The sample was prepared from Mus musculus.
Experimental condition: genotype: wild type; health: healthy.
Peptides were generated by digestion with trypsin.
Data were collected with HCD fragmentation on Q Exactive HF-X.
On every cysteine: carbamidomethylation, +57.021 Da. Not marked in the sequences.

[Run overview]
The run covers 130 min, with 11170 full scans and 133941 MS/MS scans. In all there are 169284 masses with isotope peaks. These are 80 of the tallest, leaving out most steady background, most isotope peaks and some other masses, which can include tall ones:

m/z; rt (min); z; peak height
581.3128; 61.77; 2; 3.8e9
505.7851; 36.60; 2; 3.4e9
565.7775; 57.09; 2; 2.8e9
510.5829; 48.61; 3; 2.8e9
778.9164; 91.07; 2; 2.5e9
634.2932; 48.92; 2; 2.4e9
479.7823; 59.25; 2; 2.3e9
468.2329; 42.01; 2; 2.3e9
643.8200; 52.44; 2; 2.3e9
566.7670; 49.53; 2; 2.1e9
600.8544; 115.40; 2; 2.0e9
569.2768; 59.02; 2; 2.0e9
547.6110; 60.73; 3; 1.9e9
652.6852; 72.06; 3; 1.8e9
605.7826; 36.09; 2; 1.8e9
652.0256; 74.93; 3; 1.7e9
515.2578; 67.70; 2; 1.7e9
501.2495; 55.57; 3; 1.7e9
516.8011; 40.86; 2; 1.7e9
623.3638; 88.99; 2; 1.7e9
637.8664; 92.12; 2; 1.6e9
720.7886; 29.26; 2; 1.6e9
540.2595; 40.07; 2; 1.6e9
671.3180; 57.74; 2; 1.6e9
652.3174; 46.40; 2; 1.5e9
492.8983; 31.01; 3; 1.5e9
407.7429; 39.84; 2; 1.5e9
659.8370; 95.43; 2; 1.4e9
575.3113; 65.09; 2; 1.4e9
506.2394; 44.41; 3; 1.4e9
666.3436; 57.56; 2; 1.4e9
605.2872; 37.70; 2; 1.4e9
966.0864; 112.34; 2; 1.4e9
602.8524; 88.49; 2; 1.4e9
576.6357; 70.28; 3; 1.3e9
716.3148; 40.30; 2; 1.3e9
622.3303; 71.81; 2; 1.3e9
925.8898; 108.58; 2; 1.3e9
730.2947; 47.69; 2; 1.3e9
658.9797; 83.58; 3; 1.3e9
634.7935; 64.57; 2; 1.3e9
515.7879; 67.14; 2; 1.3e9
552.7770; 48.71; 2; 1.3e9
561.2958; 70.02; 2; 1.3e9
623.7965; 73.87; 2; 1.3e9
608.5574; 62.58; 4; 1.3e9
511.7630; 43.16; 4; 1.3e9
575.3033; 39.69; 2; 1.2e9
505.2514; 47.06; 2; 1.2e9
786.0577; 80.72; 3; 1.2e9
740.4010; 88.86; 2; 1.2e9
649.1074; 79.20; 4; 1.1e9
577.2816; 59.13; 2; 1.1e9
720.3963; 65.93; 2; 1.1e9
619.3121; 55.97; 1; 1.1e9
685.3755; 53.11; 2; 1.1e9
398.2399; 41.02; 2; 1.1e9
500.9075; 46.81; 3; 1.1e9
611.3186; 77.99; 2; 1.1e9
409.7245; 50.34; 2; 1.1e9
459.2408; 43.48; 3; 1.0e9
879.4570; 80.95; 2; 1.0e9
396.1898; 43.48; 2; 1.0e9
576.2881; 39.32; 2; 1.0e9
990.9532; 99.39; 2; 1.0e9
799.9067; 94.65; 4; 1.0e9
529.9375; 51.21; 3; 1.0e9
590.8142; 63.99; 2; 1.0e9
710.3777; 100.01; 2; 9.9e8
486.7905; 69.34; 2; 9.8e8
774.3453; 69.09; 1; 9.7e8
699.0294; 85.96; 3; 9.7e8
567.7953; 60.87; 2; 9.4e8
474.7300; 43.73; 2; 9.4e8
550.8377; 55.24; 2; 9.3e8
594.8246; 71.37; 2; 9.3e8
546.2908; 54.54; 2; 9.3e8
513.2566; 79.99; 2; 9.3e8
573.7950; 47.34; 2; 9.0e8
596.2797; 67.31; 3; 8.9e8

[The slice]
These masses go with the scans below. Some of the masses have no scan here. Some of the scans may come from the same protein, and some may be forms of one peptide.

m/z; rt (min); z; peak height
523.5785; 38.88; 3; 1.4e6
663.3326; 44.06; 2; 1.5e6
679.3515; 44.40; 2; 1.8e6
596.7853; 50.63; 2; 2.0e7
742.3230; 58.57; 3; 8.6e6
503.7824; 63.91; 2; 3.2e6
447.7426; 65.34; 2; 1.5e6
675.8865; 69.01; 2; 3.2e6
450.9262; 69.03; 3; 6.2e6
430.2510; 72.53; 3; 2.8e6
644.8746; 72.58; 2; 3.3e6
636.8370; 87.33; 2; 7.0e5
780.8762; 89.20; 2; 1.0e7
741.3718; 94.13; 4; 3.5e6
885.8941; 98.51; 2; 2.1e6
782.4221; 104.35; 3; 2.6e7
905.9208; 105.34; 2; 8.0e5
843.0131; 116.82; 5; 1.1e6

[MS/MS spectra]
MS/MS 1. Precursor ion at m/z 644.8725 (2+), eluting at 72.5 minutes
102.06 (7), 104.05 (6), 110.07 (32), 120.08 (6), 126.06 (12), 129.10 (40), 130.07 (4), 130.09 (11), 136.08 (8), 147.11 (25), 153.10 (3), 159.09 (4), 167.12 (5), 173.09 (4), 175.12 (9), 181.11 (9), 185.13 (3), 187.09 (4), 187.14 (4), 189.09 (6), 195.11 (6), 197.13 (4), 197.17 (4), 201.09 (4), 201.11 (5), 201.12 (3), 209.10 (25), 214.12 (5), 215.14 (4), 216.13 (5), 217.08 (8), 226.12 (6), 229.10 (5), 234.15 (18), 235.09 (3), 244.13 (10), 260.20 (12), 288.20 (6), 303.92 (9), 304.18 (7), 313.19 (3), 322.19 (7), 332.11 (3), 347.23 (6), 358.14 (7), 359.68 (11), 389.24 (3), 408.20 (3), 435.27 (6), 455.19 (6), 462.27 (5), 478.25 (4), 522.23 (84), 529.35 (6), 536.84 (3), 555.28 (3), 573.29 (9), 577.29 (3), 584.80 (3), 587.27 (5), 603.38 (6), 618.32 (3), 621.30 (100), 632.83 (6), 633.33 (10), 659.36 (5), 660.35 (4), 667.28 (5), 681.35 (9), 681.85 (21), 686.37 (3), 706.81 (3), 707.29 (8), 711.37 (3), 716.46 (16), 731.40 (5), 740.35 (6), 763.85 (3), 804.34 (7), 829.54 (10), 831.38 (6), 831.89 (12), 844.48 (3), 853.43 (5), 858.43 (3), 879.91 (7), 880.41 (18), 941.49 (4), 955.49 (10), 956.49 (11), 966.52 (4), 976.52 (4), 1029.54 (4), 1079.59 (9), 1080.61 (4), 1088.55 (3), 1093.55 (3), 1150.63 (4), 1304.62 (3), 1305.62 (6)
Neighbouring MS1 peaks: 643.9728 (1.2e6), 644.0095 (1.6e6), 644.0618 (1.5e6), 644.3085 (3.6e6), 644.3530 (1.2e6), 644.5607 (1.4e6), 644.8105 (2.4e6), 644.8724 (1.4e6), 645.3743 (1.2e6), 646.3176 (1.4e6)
Interpretation: SEDKILTIEIK, 0.90
Fragment ions: 129.10 [y1-H2O], 147.11 [y1], 716.46 [y6], 260.20 [y2], 130.09 [y1-NH3], 829.54 [y7], 573.29 [b5], 217.08 [b2], 102.06 [Imm-E], 603.38 [y5], 189.09 [a2], 555.28 [b5-H2O], 332.11 [b3], 536.84 [y9++], 686.37 [b6], 389.24 [y3]
Likely co-fragmented peptide: HALIIYDDLSK (2+, m/z 644.35): 209.10 [b2], 234.15 [y2], 322.19 [b3], 347.23 [y3], 435.27 [b4], 577.29 [y5], 740.35 [y6], 853.43 [y7], 966.52 [y8], 1079.59 [y9]

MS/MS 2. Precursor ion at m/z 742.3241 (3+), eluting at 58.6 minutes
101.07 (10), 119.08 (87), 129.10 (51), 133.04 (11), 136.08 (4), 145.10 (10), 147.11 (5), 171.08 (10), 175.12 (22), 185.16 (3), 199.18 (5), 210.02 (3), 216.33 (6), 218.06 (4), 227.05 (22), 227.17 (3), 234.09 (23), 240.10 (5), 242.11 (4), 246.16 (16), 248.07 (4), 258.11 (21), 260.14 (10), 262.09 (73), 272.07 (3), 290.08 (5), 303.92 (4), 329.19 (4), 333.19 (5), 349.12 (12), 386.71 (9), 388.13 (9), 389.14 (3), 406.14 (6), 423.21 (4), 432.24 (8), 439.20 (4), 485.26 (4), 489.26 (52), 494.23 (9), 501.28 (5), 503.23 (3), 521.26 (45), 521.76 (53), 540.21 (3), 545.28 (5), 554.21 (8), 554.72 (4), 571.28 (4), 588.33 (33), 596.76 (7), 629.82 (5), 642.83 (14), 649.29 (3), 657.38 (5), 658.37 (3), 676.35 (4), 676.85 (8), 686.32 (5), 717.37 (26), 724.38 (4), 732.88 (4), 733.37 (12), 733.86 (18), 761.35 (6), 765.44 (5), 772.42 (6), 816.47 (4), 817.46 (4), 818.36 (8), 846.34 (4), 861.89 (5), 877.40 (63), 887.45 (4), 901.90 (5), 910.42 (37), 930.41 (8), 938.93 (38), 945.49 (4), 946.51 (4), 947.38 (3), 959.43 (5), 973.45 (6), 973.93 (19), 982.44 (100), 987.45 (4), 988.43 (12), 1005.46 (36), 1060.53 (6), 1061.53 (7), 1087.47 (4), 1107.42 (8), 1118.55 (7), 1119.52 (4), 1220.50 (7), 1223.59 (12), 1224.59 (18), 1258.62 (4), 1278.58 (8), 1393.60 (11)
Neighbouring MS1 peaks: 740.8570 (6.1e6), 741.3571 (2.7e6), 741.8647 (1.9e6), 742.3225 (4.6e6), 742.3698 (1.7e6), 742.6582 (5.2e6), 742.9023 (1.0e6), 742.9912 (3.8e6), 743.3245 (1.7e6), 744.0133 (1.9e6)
Interpretation: TCSGPSNKDCIQCEVGWAR, 0.99
Fragment ions: 982.44 [y17++], 262.09 [b2], 877.40 [y7], 489.26 [y4], 938.93 [y16++], 910.42 [y15++], 1005.46 [y8], 588.33 [y5], 717.37 [y6], 234.09 [a2], 175.12 [y1], 973.93 [y17-NH3++], 246.16 [y2], 988.43 [y8-NH3], 349.12 [b3], 133.04 [Imm-C(cam)], 1393.60 [y11], 101.07 [Imm-Q], 494.23 [y8-H2O++], 388.13 [b4-H2O], 818.36 [y13++], 1278.58 [y10], 930.41 [y16-NH3++], 1107.42 [b10], 432.24 [y3], 554.21 [b10++], 1220.50 [b11], 1118.55 [y9], 973.45 [y17-H2O++], 761.35 [y12++], 406.14 [b4], 861.89 [y14++], 901.90 [y15-NH3++], 290.08 [int. CE], 987.45 [y8-H2O], 439.20 [y7++], 248.07 [int. CS], 242.11 [int. SGP], 947.38 [b9], 272.07 [int. CE-H2O], 503.23 [y8++]

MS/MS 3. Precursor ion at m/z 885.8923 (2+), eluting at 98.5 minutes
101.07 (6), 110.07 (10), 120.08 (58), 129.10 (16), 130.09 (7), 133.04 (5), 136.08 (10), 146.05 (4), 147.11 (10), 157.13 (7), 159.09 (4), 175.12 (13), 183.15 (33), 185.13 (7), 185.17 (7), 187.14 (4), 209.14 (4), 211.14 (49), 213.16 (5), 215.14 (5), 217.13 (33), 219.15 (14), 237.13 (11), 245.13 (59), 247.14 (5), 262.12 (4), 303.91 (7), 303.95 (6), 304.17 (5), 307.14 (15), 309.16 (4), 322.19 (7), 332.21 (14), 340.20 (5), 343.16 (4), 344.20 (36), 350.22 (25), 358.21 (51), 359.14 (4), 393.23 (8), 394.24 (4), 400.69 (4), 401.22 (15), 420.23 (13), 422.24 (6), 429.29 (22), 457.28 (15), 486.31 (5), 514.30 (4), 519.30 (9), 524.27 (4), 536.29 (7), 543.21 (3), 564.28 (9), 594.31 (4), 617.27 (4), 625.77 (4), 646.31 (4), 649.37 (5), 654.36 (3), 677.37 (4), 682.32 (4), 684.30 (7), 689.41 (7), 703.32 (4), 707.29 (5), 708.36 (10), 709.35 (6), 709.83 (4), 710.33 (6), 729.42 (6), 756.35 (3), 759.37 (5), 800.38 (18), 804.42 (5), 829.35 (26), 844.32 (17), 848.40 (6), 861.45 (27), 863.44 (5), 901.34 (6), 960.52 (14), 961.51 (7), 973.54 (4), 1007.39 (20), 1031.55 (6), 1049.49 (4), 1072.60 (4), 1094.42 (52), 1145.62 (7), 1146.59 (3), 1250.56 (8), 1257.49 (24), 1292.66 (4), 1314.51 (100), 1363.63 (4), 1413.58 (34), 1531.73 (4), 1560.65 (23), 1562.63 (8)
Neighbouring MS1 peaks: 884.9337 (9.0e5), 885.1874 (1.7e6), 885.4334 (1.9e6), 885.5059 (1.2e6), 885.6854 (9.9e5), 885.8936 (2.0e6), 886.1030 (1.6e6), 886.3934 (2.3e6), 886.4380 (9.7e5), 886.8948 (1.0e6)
Interpretation: LPFVGYSYCCMAFR, 0.99
Fragment ions: 1314.51 [y10], 245.13 [int. PF], 120.08 [Imm-F], 1094.42 [y8], 358.21 [b3], 211.14 [b2], 344.20 [int. PFV], 1413.58 [y11], 217.13 [int. PF-CO], 183.15 [a2], 829.35 [y13++], 1257.49 [y9], 1560.65 [y12], 429.29 [a4], 1007.39 [y7], 844.32 [y6], 457.28 [b4], 401.22 [int. PFVG], 219.15 [int. FV-CO], 175.12 [y1], 136.08 [Imm-Y], 564.28 [int. PFVGY], 393.23 [y3], 322.19 [y2], 684.30 [y5], 707.29 [y11++], 247.14 [int. FV], 649.37 [a6], 304.17 [int. FVG], 133.04 [Imm-C(cam)], 486.31 [a5], 340.20 [b3-H2O], 677.37 [b6], 514.30 [b5], 524.27 [y4]

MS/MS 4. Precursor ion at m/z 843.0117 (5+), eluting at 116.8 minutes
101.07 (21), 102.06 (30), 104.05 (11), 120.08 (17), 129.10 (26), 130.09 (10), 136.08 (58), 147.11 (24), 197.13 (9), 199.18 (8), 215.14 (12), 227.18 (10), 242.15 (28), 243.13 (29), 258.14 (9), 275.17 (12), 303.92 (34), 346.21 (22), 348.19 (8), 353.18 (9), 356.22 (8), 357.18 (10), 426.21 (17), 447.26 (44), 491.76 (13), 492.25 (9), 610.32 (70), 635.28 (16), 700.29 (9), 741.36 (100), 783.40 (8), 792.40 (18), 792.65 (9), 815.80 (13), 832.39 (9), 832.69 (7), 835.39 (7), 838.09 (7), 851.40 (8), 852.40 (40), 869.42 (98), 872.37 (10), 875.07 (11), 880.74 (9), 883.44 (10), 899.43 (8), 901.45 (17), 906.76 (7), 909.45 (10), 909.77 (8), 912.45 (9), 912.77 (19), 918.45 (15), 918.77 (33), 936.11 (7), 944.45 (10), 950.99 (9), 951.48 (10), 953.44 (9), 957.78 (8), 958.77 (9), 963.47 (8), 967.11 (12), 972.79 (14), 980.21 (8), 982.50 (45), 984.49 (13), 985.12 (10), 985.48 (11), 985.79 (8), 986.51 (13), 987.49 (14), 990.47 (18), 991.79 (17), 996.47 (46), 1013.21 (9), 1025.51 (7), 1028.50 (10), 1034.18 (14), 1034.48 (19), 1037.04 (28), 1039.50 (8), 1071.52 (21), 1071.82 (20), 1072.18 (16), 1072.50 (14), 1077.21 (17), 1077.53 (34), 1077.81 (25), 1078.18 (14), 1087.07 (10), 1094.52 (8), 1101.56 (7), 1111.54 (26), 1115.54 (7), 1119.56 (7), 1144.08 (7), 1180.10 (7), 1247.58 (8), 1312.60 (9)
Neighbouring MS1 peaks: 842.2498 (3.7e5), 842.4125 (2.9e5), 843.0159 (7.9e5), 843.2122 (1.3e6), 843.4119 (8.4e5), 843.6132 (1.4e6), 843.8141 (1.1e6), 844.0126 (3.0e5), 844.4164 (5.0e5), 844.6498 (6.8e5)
Interpretation: QLHQSCQTDDGEDDLKKGTQLLEIYALEIQMYTAQK, 0.90
Fragment ions: 741.36 [y6], 869.42 [y7], 610.32 [y5], 136.08 [Imm-Y], 996.47 [b26+++], 982.50 [y8], 447.26 [y4], 852.40 [y7-NH3], 102.06 [Imm-E], 243.13 [int. LE], 242.15 [b2], 129.10 [y1-H2O], 1111.54 [y9], 147.11 [y1], 346.21 [y3], 101.07 [a1], 426.21 [y7-H2O++], 918.45 [b24+++], 972.79 [b25+++], 491.76 [y8++], 215.14 [int. LE-CO], 275.17 [y2], 104.05 [Imm-M], 227.18 [int. LL], 130.09 [y1-NH3], 258.14 [y2-NH3], 880.74 [b23+++], 700.29 [b12++], 1247.58 [b22-NH3++], 851.40 [y7-H2O], 356.22 [int. LLE], 348.19 [int. IYA], 199.18 [int. LL-CO], 1094.52 [y9-NH3]

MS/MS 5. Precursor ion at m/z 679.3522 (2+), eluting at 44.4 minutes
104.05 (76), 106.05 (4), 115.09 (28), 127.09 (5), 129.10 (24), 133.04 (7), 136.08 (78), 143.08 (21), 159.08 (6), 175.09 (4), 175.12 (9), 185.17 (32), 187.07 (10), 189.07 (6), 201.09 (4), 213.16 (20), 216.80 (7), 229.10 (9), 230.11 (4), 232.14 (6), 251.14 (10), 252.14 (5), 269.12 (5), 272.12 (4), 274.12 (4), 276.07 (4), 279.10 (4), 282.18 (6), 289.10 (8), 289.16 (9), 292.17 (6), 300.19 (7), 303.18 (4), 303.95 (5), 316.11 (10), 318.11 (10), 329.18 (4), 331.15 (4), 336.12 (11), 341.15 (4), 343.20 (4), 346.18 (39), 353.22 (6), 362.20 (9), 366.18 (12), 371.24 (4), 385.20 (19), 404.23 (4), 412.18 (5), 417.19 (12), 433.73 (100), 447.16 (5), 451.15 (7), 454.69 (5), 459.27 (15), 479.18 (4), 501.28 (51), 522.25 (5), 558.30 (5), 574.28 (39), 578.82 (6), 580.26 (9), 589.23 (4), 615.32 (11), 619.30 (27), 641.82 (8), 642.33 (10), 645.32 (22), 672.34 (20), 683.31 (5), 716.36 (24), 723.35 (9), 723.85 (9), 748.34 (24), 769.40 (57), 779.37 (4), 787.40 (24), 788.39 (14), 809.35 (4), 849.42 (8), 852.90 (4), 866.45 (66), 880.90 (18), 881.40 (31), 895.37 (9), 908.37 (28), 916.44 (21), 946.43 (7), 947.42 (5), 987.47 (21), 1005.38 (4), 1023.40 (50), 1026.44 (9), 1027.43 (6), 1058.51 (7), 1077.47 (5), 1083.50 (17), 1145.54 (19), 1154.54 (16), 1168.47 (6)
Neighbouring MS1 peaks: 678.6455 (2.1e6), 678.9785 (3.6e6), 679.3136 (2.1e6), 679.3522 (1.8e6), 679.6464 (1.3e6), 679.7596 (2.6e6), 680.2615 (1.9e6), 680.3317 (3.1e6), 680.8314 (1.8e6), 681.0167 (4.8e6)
Interpretation: VLSAAEAAAPDGASK, 0.99
Fragment ions: 574.28 [y6], 185.17 [a2], 716.36 [y8], 129.10 [y1-H2O], 787.40 [y9], 645.32 [y7], 987.47 [y11], 916.44 [y10], 213.16 [b2], 1145.54 [y13], 362.20 [y4], 300.19 [b3], 1058.51 [y12], 353.22 [b4-H2O], 282.18 [b3-H2O], 230.11 [int. SAA], 341.15 [int. APDG], 343.20 [int. LSAA], 272.12 [int. AAE]
Likely co-fragmented peptide: AAMGEEYKAGCPPGNPTAGR (3+, m/z 678.64): 143.08 [b2], 175.12 [y1], 232.14 [y2], 274.12 [b3], 303.18 [y3], 331.15 [b4], 404.23 [y4], 501.28 [y5], 589.23 [b6], 615.32 [y6], 672.34 [y7], 769.40 [y8], 866.45 [y9], 1083.50 [y11], 1154.54 [y12], 1168.47 [b11]

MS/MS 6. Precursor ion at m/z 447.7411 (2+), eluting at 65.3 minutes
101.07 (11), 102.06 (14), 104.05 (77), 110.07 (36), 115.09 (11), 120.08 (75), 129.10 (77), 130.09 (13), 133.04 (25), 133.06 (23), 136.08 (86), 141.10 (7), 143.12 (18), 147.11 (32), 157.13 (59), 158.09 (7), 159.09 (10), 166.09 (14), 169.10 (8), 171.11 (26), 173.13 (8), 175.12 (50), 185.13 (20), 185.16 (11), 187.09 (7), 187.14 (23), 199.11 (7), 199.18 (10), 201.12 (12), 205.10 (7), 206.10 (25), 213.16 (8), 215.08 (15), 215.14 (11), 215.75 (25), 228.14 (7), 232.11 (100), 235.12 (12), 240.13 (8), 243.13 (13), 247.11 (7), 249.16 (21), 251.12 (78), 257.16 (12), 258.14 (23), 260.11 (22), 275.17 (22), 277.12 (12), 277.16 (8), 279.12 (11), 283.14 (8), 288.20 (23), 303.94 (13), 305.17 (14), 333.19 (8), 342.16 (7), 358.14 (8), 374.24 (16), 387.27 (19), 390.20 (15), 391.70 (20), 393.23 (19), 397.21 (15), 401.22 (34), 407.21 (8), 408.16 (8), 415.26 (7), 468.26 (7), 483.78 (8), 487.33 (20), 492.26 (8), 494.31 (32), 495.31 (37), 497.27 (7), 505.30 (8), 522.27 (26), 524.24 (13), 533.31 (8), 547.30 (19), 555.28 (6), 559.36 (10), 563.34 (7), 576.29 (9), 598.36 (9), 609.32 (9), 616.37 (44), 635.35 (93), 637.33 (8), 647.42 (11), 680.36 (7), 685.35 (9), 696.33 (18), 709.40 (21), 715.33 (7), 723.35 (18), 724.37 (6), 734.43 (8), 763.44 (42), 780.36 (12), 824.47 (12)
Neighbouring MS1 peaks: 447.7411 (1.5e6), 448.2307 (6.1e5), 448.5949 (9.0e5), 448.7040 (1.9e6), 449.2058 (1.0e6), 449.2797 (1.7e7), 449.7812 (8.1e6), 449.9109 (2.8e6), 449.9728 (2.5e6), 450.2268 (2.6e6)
Interpretation: MFELVQK, 0.99
Fragment ions: 251.12 [a2], 104.05 [Imm-M], 129.10 [y1-H2O], 120.08 [Imm-F], 616.37 [y5], 763.44 [y6], 147.11 [y1], 258.14 [y2-NH3], 275.17 [y2], 487.33 [y4], 374.24 [y3], 390.20 [int. FEL], 102.06 [Imm-E], 130.09 [y1-NH3], 257.16 [y2-H2O], 279.12 [b2], 101.07 [Imm-Q], 598.36 [y5-H2O], 408.16 [b3]
Likely co-fragmented peptide: CVLEAFR (2+, m/z 447.73): 175.12 [y1], 260.11 [b2], 393.23 [y3], 522.27 [y4], 635.35 [y5], 734.43 [y6]

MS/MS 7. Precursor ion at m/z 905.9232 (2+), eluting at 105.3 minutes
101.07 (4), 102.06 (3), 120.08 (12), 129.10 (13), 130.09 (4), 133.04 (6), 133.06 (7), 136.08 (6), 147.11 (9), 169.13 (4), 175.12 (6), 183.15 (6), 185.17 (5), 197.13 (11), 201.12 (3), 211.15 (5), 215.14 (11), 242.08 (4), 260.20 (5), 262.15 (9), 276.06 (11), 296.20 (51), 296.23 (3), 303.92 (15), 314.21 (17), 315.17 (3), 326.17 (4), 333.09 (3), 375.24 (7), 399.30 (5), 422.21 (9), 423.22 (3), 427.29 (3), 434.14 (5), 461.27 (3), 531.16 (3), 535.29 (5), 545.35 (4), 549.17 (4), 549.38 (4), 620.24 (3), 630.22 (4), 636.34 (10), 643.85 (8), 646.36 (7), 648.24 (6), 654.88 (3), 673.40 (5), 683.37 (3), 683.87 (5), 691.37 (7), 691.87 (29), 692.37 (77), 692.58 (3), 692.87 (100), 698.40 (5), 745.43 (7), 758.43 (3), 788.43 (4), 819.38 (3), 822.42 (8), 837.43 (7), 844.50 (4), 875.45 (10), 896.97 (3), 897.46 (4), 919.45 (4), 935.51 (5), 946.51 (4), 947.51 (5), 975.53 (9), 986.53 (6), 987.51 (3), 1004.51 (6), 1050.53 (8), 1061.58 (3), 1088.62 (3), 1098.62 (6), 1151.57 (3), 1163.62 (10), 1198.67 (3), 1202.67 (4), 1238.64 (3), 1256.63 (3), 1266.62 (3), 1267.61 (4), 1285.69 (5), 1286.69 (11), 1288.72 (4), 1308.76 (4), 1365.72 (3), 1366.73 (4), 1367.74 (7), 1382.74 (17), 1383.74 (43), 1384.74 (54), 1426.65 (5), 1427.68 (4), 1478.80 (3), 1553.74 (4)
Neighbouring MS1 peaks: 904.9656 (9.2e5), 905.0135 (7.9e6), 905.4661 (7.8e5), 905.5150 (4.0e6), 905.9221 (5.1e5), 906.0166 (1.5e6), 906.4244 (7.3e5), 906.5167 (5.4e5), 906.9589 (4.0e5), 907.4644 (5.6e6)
Interpretation: DCGTDVLDLWTLM[+15.9949]QK, 0.90
Fragment ions: 129.10 [y1-H2O], 276.06 [b2], 636.34 [y5], 1163.62 [y9], 422.21 [y3], 147.11 [y1], 1050.53 [y8], 822.42 [y6], 648.24 [b6], 986.53 [y8-CH4SO], 133.04 [Imm-C(cam)], 535.29 [y4], 434.14 [b4], 935.51 [y7], 130.09 [y1-NH3], 549.17 [b5], 630.22 [b6-H2O], 101.07 [Imm-Q], 758.43 [y6-CH4SO], 620.24 [a6], 333.09 [b3], 531.16 [b5-H2O]

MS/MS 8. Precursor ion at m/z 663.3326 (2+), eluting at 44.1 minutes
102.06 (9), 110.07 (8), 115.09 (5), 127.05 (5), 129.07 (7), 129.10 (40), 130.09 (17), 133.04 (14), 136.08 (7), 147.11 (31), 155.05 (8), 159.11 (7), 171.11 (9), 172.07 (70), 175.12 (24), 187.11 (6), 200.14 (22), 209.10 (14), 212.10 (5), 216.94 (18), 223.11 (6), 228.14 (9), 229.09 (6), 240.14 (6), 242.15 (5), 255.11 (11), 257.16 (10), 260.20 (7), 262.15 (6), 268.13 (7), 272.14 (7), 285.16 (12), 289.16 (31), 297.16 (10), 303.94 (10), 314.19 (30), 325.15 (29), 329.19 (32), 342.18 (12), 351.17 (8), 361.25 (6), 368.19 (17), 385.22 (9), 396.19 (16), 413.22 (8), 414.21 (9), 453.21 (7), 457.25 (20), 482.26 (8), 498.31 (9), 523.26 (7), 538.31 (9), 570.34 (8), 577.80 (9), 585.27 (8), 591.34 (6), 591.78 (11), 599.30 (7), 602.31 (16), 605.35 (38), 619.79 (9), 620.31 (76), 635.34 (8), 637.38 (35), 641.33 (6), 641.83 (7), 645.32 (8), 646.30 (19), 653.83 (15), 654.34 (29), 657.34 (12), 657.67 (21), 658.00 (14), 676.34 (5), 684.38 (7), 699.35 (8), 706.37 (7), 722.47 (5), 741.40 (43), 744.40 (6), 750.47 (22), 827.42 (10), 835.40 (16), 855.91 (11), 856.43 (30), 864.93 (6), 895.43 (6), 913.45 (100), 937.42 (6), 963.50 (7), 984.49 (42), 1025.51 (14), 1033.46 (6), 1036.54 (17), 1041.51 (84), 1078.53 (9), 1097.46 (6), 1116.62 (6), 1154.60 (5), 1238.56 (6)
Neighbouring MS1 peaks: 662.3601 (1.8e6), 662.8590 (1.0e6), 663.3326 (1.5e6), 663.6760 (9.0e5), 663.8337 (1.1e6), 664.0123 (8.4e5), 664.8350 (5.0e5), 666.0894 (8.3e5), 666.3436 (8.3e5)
Interpretation: GGGLGQGVQGDAGPR, 0.85
Fragment ions: 1041.51 [y11], 172.07 [b3], 984.49 [y10], 329.19 [y3], 856.43 [y9], 654.34 [parent-H2O++], 175.12 [y1], 285.16 [b4], 342.18 [b5], 257.16 [a4], 228.14 [int. GGL], 577.80 [y12++], 413.22 [int. QGVQ], 453.21 [b6-NH3], 1154.60 [y12]
Likely co-fragmented peptide: QGRPVVICDKEDTETIK (3+, m/z 663.34): 147.11 [y1], 260.20 [y2], 361.25 [y3], 538.31 [b5], 591.34 [y5], 637.38 [b6], 750.47 [b7], 835.40 [y7], 963.50 [y8], 1078.53 [y9], 1238.56 [y10]

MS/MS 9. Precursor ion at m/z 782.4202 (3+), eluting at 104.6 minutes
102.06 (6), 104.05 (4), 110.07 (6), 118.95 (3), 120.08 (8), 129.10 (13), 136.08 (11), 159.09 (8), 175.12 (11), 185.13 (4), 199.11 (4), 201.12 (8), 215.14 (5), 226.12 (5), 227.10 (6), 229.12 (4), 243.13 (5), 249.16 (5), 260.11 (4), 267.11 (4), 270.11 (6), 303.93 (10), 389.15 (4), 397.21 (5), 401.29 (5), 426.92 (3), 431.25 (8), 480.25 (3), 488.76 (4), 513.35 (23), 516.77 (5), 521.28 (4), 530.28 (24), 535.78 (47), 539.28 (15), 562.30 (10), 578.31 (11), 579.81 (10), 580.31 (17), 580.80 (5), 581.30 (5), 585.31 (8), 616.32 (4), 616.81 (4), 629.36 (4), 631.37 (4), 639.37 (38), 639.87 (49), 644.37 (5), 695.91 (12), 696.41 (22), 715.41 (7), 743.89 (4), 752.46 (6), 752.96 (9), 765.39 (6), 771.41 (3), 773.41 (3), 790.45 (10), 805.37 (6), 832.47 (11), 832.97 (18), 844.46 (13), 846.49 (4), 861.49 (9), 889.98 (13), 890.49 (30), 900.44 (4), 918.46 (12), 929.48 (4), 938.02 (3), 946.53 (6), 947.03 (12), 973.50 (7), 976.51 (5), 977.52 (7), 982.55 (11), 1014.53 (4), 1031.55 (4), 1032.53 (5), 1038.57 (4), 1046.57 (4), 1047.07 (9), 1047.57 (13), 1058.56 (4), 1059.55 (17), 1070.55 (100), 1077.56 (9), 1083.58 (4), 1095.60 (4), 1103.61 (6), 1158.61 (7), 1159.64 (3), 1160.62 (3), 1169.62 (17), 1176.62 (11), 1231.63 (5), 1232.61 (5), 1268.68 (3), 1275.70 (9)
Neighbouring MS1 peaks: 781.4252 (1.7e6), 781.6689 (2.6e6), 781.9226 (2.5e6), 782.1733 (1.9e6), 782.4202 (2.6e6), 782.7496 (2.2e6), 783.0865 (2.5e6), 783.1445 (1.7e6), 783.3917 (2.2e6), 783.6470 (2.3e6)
Interpretation: EHLSLPLADTVVPEEAQDLIR, 0.99
Fragment ions: 1070.55 [y9], 535.78 [y9++], 530.28 [b10-H2O++], 1169.62 [y10], 580.31 [b5], 1059.55 [b10-H2O], 539.28 [b10++], 844.46 [y7], 175.12 [y1], 1176.62 [b11], 579.81 [b11-H2O++], 790.45 [b7], 562.30 [b5-H2O], 861.49 [b8], 1275.70 [b12], 1077.56 [b10], 431.25 [b8++], 201.12 [int. LS], 585.31 [y10++], 973.50 [y8], 715.41 [y6], 1158.61 [b11-H2O], 227.10 [int. PE], 102.06 [a1], 110.07 [Imm-H], 976.51 [b9], 397.21 [int. PLAD], 401.29 [y3], 644.37 [y5], 267.11 [b2], 199.11 [int. PE-CO], 488.76 [b9++], 1031.55 [y19-NH3++], 185.13 [int. LA], 229.12 [int. DL], 1268.68 [y11]

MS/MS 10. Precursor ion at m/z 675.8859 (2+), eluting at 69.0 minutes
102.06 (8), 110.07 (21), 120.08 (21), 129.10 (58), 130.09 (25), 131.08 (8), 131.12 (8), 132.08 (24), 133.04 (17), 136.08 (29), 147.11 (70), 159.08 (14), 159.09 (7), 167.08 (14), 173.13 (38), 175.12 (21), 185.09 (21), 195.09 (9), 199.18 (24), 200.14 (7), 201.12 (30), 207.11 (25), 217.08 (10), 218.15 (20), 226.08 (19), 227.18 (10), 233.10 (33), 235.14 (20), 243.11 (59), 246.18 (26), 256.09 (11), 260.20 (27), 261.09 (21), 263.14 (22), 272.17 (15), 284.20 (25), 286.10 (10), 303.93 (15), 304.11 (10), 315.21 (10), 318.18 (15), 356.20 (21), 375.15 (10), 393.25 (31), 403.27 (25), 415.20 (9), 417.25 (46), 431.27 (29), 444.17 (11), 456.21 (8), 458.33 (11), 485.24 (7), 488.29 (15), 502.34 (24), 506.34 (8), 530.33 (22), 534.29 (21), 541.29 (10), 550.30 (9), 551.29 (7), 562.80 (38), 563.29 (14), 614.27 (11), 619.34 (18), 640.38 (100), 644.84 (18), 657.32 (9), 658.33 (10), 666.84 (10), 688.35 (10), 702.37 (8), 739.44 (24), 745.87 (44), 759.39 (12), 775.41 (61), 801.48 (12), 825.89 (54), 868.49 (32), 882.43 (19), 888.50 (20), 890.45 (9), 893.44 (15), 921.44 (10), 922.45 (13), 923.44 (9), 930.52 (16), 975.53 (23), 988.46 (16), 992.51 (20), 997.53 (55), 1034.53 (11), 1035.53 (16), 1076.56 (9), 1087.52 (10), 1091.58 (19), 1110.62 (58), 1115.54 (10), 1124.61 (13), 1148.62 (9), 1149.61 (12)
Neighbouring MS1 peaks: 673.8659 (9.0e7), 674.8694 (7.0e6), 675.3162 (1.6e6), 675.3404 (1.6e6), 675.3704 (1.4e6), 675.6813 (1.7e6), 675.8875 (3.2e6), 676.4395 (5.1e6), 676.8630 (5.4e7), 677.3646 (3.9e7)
Interpretation: LLGHEVEDVVIK, 0.99
Fragment ions: 147.11 [y1], 129.10 [y1-H2O], 562.80 [y10++], 260.20 [y2], 284.20 [b3], 130.09 [y1-NH3], 199.18 [a2], 534.29 [y9++], 110.07 [Imm-H], 992.51 [b9], 1091.58 [b10], 619.34 [y11++], 930.52 [y8], 893.44 [b8], 1124.61 [y10], 801.48 [y7], 458.33 [y4], 227.18 [b2], 550.30 [b5], 102.06 [Imm-E]
Likely co-fragmented peptide: NQLEEVPSALPR (2+, m/z 676.86): 175.12 [y1], 243.11 [b2], 272.17 [y2], 356.20 [b3], 485.24 [b4], 640.38 [y6], 739.44 [y7], 868.49 [y8], 997.53 [y9], 1110.62 [y10]

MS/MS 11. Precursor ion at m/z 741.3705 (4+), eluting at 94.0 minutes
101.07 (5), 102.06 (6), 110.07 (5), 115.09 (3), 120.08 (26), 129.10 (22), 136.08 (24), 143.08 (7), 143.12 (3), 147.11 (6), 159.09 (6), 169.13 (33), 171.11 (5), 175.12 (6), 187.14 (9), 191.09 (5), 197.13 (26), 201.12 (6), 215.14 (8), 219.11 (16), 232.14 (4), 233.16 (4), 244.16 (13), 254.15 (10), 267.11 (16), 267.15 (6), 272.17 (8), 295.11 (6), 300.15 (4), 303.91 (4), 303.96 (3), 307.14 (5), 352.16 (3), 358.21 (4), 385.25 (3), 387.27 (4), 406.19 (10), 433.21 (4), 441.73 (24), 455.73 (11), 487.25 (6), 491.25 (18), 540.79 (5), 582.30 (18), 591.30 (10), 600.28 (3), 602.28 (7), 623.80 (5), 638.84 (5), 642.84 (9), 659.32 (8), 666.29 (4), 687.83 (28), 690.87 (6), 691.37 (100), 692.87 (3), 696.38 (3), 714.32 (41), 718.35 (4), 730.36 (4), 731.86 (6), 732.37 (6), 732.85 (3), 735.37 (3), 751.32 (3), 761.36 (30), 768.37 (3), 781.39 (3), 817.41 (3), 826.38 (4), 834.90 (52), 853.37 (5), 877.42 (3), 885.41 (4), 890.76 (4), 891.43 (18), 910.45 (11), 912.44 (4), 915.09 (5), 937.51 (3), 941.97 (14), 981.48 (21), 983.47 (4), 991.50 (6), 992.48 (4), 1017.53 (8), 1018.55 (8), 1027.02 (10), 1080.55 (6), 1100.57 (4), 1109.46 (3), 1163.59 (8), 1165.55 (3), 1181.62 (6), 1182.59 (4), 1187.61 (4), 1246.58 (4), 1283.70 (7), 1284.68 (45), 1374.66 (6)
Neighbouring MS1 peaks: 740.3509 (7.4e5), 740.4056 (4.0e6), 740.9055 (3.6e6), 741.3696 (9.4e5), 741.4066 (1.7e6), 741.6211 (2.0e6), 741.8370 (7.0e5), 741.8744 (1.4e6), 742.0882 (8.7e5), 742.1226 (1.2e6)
Interpretation: KGPGMENPVAVTIFFGANDSSLKDENPK, 0.99
Fragment ions: 834.90 [y15++], 714.32 [b7], 169.13 [int. PV-CO], 761.36 [y14++], 687.83 [y13++], 120.08 [Imm-F], 197.13 [int. PV], 129.10 [y1-H2O], 981.48 [b10], 582.30 [b12-H2O++], 891.43 [y16++], 491.25 [b10++], 941.97 [y17++], 244.16 [y2], 910.45 [b9], 455.73 [b9++], 591.30 [b12++], 1027.02 [y19++], 406.19 [b8++], 187.14 [int. TI-CO], 1163.59 [b12-H2O], 215.14 [int. TI], 659.32 [y12++], 1017.53 [y9], 602.28 [y5], 147.11 [y1], 102.06 [Imm-E], 1080.55 [b11], 1374.66 [y13], 201.12 [int. VT], 487.25 [y4], 991.50 [y18++], 623.80 [y11++], 171.11 [int. VA], 638.84 [b13-H2O++], 540.79 [b11++], 730.36 [y6], 1246.58 [y11], 826.38 [y15-NH3++], 358.21 [y3], 143.12 [int. VA-CO], 600.28 [b6], 352.16 [int. FFG]

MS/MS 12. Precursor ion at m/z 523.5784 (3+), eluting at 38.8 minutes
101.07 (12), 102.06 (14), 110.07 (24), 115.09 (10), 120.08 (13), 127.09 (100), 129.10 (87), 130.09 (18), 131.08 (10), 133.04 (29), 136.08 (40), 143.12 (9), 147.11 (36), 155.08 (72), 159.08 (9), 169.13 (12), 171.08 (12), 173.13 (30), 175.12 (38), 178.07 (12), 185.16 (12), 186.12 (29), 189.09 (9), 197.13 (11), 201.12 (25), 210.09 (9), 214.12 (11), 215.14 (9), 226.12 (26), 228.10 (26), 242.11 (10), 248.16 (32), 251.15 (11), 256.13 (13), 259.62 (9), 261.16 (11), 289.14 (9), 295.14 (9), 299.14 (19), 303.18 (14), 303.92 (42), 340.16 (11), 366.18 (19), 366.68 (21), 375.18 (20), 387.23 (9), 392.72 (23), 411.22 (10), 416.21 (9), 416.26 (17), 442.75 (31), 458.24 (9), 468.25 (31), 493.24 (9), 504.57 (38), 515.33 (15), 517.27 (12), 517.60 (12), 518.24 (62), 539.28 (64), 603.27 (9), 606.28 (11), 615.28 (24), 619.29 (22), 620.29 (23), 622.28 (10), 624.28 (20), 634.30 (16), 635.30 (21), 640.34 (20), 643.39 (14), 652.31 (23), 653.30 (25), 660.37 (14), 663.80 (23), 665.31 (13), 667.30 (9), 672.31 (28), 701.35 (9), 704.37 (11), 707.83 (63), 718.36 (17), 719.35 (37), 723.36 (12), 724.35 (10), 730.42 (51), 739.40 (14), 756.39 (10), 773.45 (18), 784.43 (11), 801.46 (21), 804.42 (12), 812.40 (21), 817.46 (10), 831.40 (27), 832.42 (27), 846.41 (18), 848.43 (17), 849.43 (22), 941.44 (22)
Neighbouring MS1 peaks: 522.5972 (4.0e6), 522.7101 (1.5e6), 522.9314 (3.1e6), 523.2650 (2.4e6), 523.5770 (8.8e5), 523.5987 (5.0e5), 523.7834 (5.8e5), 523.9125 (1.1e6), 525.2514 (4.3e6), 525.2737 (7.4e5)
Interpretation: GPANCKECIAGYTK, 0.99
Fragment ions: 127.09 [a2], 129.10 [y1-H2O], 155.08 [b2], 539.28 [y5], 707.83 [y12++], 136.08 [Imm-Y], 504.57 [y13+++], 147.11 [y1], 248.16 [y2], 468.25 [y4], 133.04 [Imm-C(cam)], 672.31 [y11++], 226.12 [b3], 615.28 [y10++], 941.44 [y8], 812.40 [y7], 130.09 [y1-NH3], 102.06 [Imm-E], 606.28 [y10-H2O++], 340.16 [b4], 411.22 [y3]
Likely co-fragmented peptide: ELHGQSPVVTPCNK (3+, m/z 522.60): 261.16 [y2], 518.24 [y4], 619.29 [y5], 652.31 [b6], 718.36 [y6], 848.43 [b8]

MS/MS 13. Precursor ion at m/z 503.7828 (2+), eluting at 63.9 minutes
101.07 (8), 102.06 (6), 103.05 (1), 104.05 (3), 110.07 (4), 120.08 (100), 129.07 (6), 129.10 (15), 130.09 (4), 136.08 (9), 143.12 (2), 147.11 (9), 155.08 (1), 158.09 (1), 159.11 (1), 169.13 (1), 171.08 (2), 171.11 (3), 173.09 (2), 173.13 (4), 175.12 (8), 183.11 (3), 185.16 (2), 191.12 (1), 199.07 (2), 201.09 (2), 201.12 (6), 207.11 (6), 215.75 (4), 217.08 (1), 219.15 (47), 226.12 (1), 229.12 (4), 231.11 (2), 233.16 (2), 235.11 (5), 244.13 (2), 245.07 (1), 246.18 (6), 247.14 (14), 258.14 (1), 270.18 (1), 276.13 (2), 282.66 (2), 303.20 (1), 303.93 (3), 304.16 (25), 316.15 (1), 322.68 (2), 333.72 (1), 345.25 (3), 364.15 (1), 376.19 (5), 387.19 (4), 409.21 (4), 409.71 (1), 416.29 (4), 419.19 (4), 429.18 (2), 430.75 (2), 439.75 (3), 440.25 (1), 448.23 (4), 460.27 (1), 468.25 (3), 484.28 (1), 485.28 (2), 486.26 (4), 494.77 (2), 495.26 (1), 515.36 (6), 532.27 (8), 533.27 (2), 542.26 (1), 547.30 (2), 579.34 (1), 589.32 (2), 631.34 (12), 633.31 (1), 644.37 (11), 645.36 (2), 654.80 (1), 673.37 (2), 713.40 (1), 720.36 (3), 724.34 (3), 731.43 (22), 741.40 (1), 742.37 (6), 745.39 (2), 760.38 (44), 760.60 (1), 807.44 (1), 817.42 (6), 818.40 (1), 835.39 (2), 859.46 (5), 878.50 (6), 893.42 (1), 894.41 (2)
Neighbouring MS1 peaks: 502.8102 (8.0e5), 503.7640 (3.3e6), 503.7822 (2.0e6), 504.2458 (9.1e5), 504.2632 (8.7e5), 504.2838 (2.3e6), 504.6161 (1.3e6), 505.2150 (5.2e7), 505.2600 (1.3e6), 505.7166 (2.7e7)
Interpretation: GAFSEVAVVK, 0.99
Fragment ions: 120.08 [Imm-F], 731.43 [y7], 129.10 [y1-H2O], 147.11 [y1], 101.07 [a2], 102.06 [Imm-E], 129.07 [b2], 515.36 [y5], 246.18 [y2], 878.50 [y8], 130.09 [y1-NH3], 416.29 [y4], 387.19 [int. SEVA], 439.75 [y8++], 345.25 [y3], 276.13 [b3], 430.75 [y8-H2O++], 270.18 [int. VAV], 316.15 [int. SEV], 364.15 [int. FSE]
Likely co-fragmented peptide: FVEVLDER (2+, m/z 503.77): 175.12 [y1], 247.14 [b2], 304.16 [y2], 376.19 [b3], 419.19 [y3], 532.27 [y4], 631.34 [y5], 760.38 [y6]

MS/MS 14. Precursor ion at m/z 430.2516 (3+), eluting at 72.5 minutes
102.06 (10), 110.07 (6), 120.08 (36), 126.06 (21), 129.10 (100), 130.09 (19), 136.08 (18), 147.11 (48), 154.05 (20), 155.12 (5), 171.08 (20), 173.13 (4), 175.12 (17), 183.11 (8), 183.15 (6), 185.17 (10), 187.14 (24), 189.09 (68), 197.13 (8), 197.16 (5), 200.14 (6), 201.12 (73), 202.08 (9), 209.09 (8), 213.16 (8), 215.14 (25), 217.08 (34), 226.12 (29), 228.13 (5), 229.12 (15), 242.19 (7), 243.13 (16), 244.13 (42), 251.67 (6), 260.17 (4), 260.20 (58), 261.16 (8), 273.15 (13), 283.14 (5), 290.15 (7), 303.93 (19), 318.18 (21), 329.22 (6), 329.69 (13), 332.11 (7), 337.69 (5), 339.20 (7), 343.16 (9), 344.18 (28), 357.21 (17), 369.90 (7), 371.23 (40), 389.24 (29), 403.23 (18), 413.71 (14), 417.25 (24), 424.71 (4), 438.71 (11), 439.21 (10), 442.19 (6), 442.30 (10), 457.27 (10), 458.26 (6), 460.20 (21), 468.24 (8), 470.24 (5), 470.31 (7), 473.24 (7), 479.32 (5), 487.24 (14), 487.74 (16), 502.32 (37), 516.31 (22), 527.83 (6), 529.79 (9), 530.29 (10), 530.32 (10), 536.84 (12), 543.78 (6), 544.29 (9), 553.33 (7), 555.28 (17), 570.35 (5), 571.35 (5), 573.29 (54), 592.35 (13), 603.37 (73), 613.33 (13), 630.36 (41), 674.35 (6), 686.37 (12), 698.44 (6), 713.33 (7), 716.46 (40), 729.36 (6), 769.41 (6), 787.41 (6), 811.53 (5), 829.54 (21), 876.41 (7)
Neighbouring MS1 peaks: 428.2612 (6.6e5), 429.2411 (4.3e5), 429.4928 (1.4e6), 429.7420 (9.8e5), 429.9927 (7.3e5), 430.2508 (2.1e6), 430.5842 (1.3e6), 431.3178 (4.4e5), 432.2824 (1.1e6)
The same neutral mass as scan 1, in a different charge state and at about the same time. Shared peaks include that scan's b6, y1, y2, y3, y5, y6, y7 and y9++.
Interpretation: SEDKILTIEIK, 0.99
Fragment ions: 129.10 [y1-H2O], 603.37 [y5], 189.09 [a2], 260.20 [y2], 573.29 [b5], 147.11 [y1], 716.46 [y6], 371.23 [y3-H2O], 502.32 [y4], 217.08 [b2], 389.24 [y3], 344.18 [int. TIE], 460.20 [b4], 829.54 [y7], 130.09 [y1-NH3], 357.21 [int. DKI], 555.28 [b5-H2O], 592.35 [y10-H2O++], 536.84 [y9++], 686.37 [b6], 102.06 [Imm-E], 457.27 [int. LTIE], 242.19 [y2-H2O], 332.11 [b3], 787.41 [b7], 698.44 [y6-H2O], 442.19 [b4-H2O], 769.41 [b7-H2O], 251.67 [y4++], 527.83 [y9-H2O++], 479.32 [y8++], 811.53 [y7-H2O]

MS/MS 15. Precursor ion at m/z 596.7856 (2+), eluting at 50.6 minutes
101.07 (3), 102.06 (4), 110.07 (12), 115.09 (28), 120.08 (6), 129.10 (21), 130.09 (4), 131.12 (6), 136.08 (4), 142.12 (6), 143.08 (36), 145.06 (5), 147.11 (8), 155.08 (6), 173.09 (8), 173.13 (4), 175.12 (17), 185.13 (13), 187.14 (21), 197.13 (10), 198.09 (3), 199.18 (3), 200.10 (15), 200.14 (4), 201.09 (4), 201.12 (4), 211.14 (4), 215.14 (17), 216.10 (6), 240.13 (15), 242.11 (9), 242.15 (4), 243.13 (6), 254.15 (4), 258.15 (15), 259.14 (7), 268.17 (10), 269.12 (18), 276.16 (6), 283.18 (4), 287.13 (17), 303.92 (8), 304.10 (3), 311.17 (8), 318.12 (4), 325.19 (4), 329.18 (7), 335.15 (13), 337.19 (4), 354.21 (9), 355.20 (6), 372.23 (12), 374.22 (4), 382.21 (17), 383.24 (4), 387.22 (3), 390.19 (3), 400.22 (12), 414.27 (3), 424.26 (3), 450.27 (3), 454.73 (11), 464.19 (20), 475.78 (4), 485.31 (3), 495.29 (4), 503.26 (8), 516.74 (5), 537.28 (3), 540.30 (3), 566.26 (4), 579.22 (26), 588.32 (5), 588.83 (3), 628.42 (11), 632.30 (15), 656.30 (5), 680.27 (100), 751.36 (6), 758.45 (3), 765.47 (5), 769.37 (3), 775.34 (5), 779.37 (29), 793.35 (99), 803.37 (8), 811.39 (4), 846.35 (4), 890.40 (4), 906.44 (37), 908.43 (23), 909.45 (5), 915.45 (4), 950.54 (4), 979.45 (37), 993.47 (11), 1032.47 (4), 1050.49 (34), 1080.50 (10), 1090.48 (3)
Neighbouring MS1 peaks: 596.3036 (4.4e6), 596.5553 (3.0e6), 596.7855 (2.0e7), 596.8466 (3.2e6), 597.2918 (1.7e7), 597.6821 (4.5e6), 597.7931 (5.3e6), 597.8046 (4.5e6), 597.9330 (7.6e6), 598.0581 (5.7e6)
Interpretation: AAGSLLTDECR, 0.99
Fragment ions: 680.27 [y5], 793.35 [y6], 906.44 [y7], 143.08 [b2], 1050.49 [y9], 115.09 [a2], 579.22 [y4], 464.19 [y3], 269.12 [b4-H2O], 382.21 [b5-H2O], 287.13 [b4], 175.12 [y1], 240.13 [int. GSL-H2O], 258.15 [int. GSL], 200.10 [b3], 335.15 [y2], 372.23 [a5], 400.22 [b5], 993.47 [y8], 329.18 [int. AGSL], 259.14 [a4], 216.10 [int. AGS], 775.34 [y6-H2O], 516.74 [y9-H2O++], 145.06 [int. GS], 495.29 [b6-H2O], 102.06 [Imm-E], 173.13 [int. SL-CO], 1032.47 [y9-H2O], 318.12 [y2-NH3], 201.12 [int. SL], 198.09 [int. AGS-H2O]
Likely co-fragmented peptide: LTAEFEEAQR (2+, m/z 597.29): 215.14 [b2], 374.22 [y3], 503.26 [y4], 632.30 [y5], 779.37 [y6], 979.45 [y8], 1080.50 [y9]

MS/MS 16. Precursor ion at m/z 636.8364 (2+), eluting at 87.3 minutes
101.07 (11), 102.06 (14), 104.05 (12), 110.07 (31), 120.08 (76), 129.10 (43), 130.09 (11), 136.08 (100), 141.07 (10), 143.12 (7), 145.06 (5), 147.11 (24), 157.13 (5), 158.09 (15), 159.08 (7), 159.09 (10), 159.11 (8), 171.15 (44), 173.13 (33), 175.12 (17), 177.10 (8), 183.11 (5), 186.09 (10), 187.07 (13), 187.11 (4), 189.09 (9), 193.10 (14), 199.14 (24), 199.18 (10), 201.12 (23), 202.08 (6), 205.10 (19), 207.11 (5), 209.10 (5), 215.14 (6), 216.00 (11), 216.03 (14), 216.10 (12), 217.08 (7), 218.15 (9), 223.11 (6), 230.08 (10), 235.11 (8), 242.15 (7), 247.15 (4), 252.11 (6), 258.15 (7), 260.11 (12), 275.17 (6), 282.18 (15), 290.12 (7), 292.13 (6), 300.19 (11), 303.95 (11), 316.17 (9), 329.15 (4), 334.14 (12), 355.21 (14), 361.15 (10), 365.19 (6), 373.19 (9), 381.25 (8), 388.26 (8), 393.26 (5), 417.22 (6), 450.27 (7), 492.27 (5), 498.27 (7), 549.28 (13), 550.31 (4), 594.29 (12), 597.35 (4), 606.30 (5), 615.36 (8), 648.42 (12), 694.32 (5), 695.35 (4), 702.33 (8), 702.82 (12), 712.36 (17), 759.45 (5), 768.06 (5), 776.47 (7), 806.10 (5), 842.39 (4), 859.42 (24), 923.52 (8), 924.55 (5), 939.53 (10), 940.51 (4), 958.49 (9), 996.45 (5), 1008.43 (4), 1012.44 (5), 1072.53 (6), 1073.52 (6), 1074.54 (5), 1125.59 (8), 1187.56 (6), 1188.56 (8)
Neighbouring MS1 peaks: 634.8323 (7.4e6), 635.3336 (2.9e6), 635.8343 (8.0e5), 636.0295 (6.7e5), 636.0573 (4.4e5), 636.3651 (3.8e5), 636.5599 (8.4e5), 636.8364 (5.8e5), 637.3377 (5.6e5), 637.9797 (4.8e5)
Interpretation: FGEYQFLLQK, 0.99
Fragment ions: 136.08 [Imm-Y], 120.08 [Imm-F], 129.10 [y1-H2O], 147.11 [y1], 205.10 [b2], 102.06 [Imm-E], 334.14 [b3], 130.09 [y1-NH3], 101.07 [Imm-Q], 939.53 [y7], 1125.59 [y9], 388.26 [y3], 177.10 [a2], 776.47 [y6], 258.15 [y2-NH3], 275.17 [y2], 759.45 [y6-NH3]

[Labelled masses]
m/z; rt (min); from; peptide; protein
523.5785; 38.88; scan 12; GPANCKECIAGYTK; Creld2
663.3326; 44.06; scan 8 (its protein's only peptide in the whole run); GGGLGQGVQGDAGPR; Yap1 (rests on one peptide)
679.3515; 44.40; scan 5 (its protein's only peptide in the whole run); VLSAAEAAAPDGASK; Naa30 (rests on one peptide)
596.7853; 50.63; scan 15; AAGSLLTDECR; Macrod1
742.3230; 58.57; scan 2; TCSGPSNKDCIQCEVGWAR; Creld2
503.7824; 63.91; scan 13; GAFSEVAVVK; Dmpk
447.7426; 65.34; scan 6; MFELVQK; Atg4a
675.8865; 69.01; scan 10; LLGHEVEDVVIK; Upf1
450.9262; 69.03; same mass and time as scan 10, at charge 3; LLGHEVEDVVIK; Upf1
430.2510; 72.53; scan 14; SEDKILTIEIK; Dnajb4
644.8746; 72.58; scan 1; SEDKILTIEIK; Dnajb4
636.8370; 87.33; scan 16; FGEYQFLLQK; Tifa
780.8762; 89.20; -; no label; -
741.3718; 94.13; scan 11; KGPGMENPVAVTIFFGANDSSLKDENPK; Iah1
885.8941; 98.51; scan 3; LPFVGYSYCCMAFR; Dmpk
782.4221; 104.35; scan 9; EHLSLPLADTVVPEEAQDLIR; Dmpk
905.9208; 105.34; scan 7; DCGTDVLDLWTLM[+15.9949]QK; Iah1
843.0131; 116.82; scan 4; QLHQSCQTDDGEDDLKKGTQLLEIYALEIQMYTAQK; Cops2

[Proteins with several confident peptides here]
- Scans 2 and 12: 2 peptides of Protein disulfide isomerase Creld2 (Creld2, Q9CYA0). These scans cover residues 203-221 and 268-281 of its 350 residues.
- Scans 3, 9 and 13: 3 peptides of Myotonin-protein kinase (Dmpk, P54265). These scans cover residues 80-89, 295-315 and 398-411 of its 631 residues.
- Scans 7 and 11: 2 peptides of Isoamyl acetate-hydrolyzing esterase 1 homolog (Iah1, Q9DB29). These scans cover residues 72-99 and 172-186 of its 249 residues.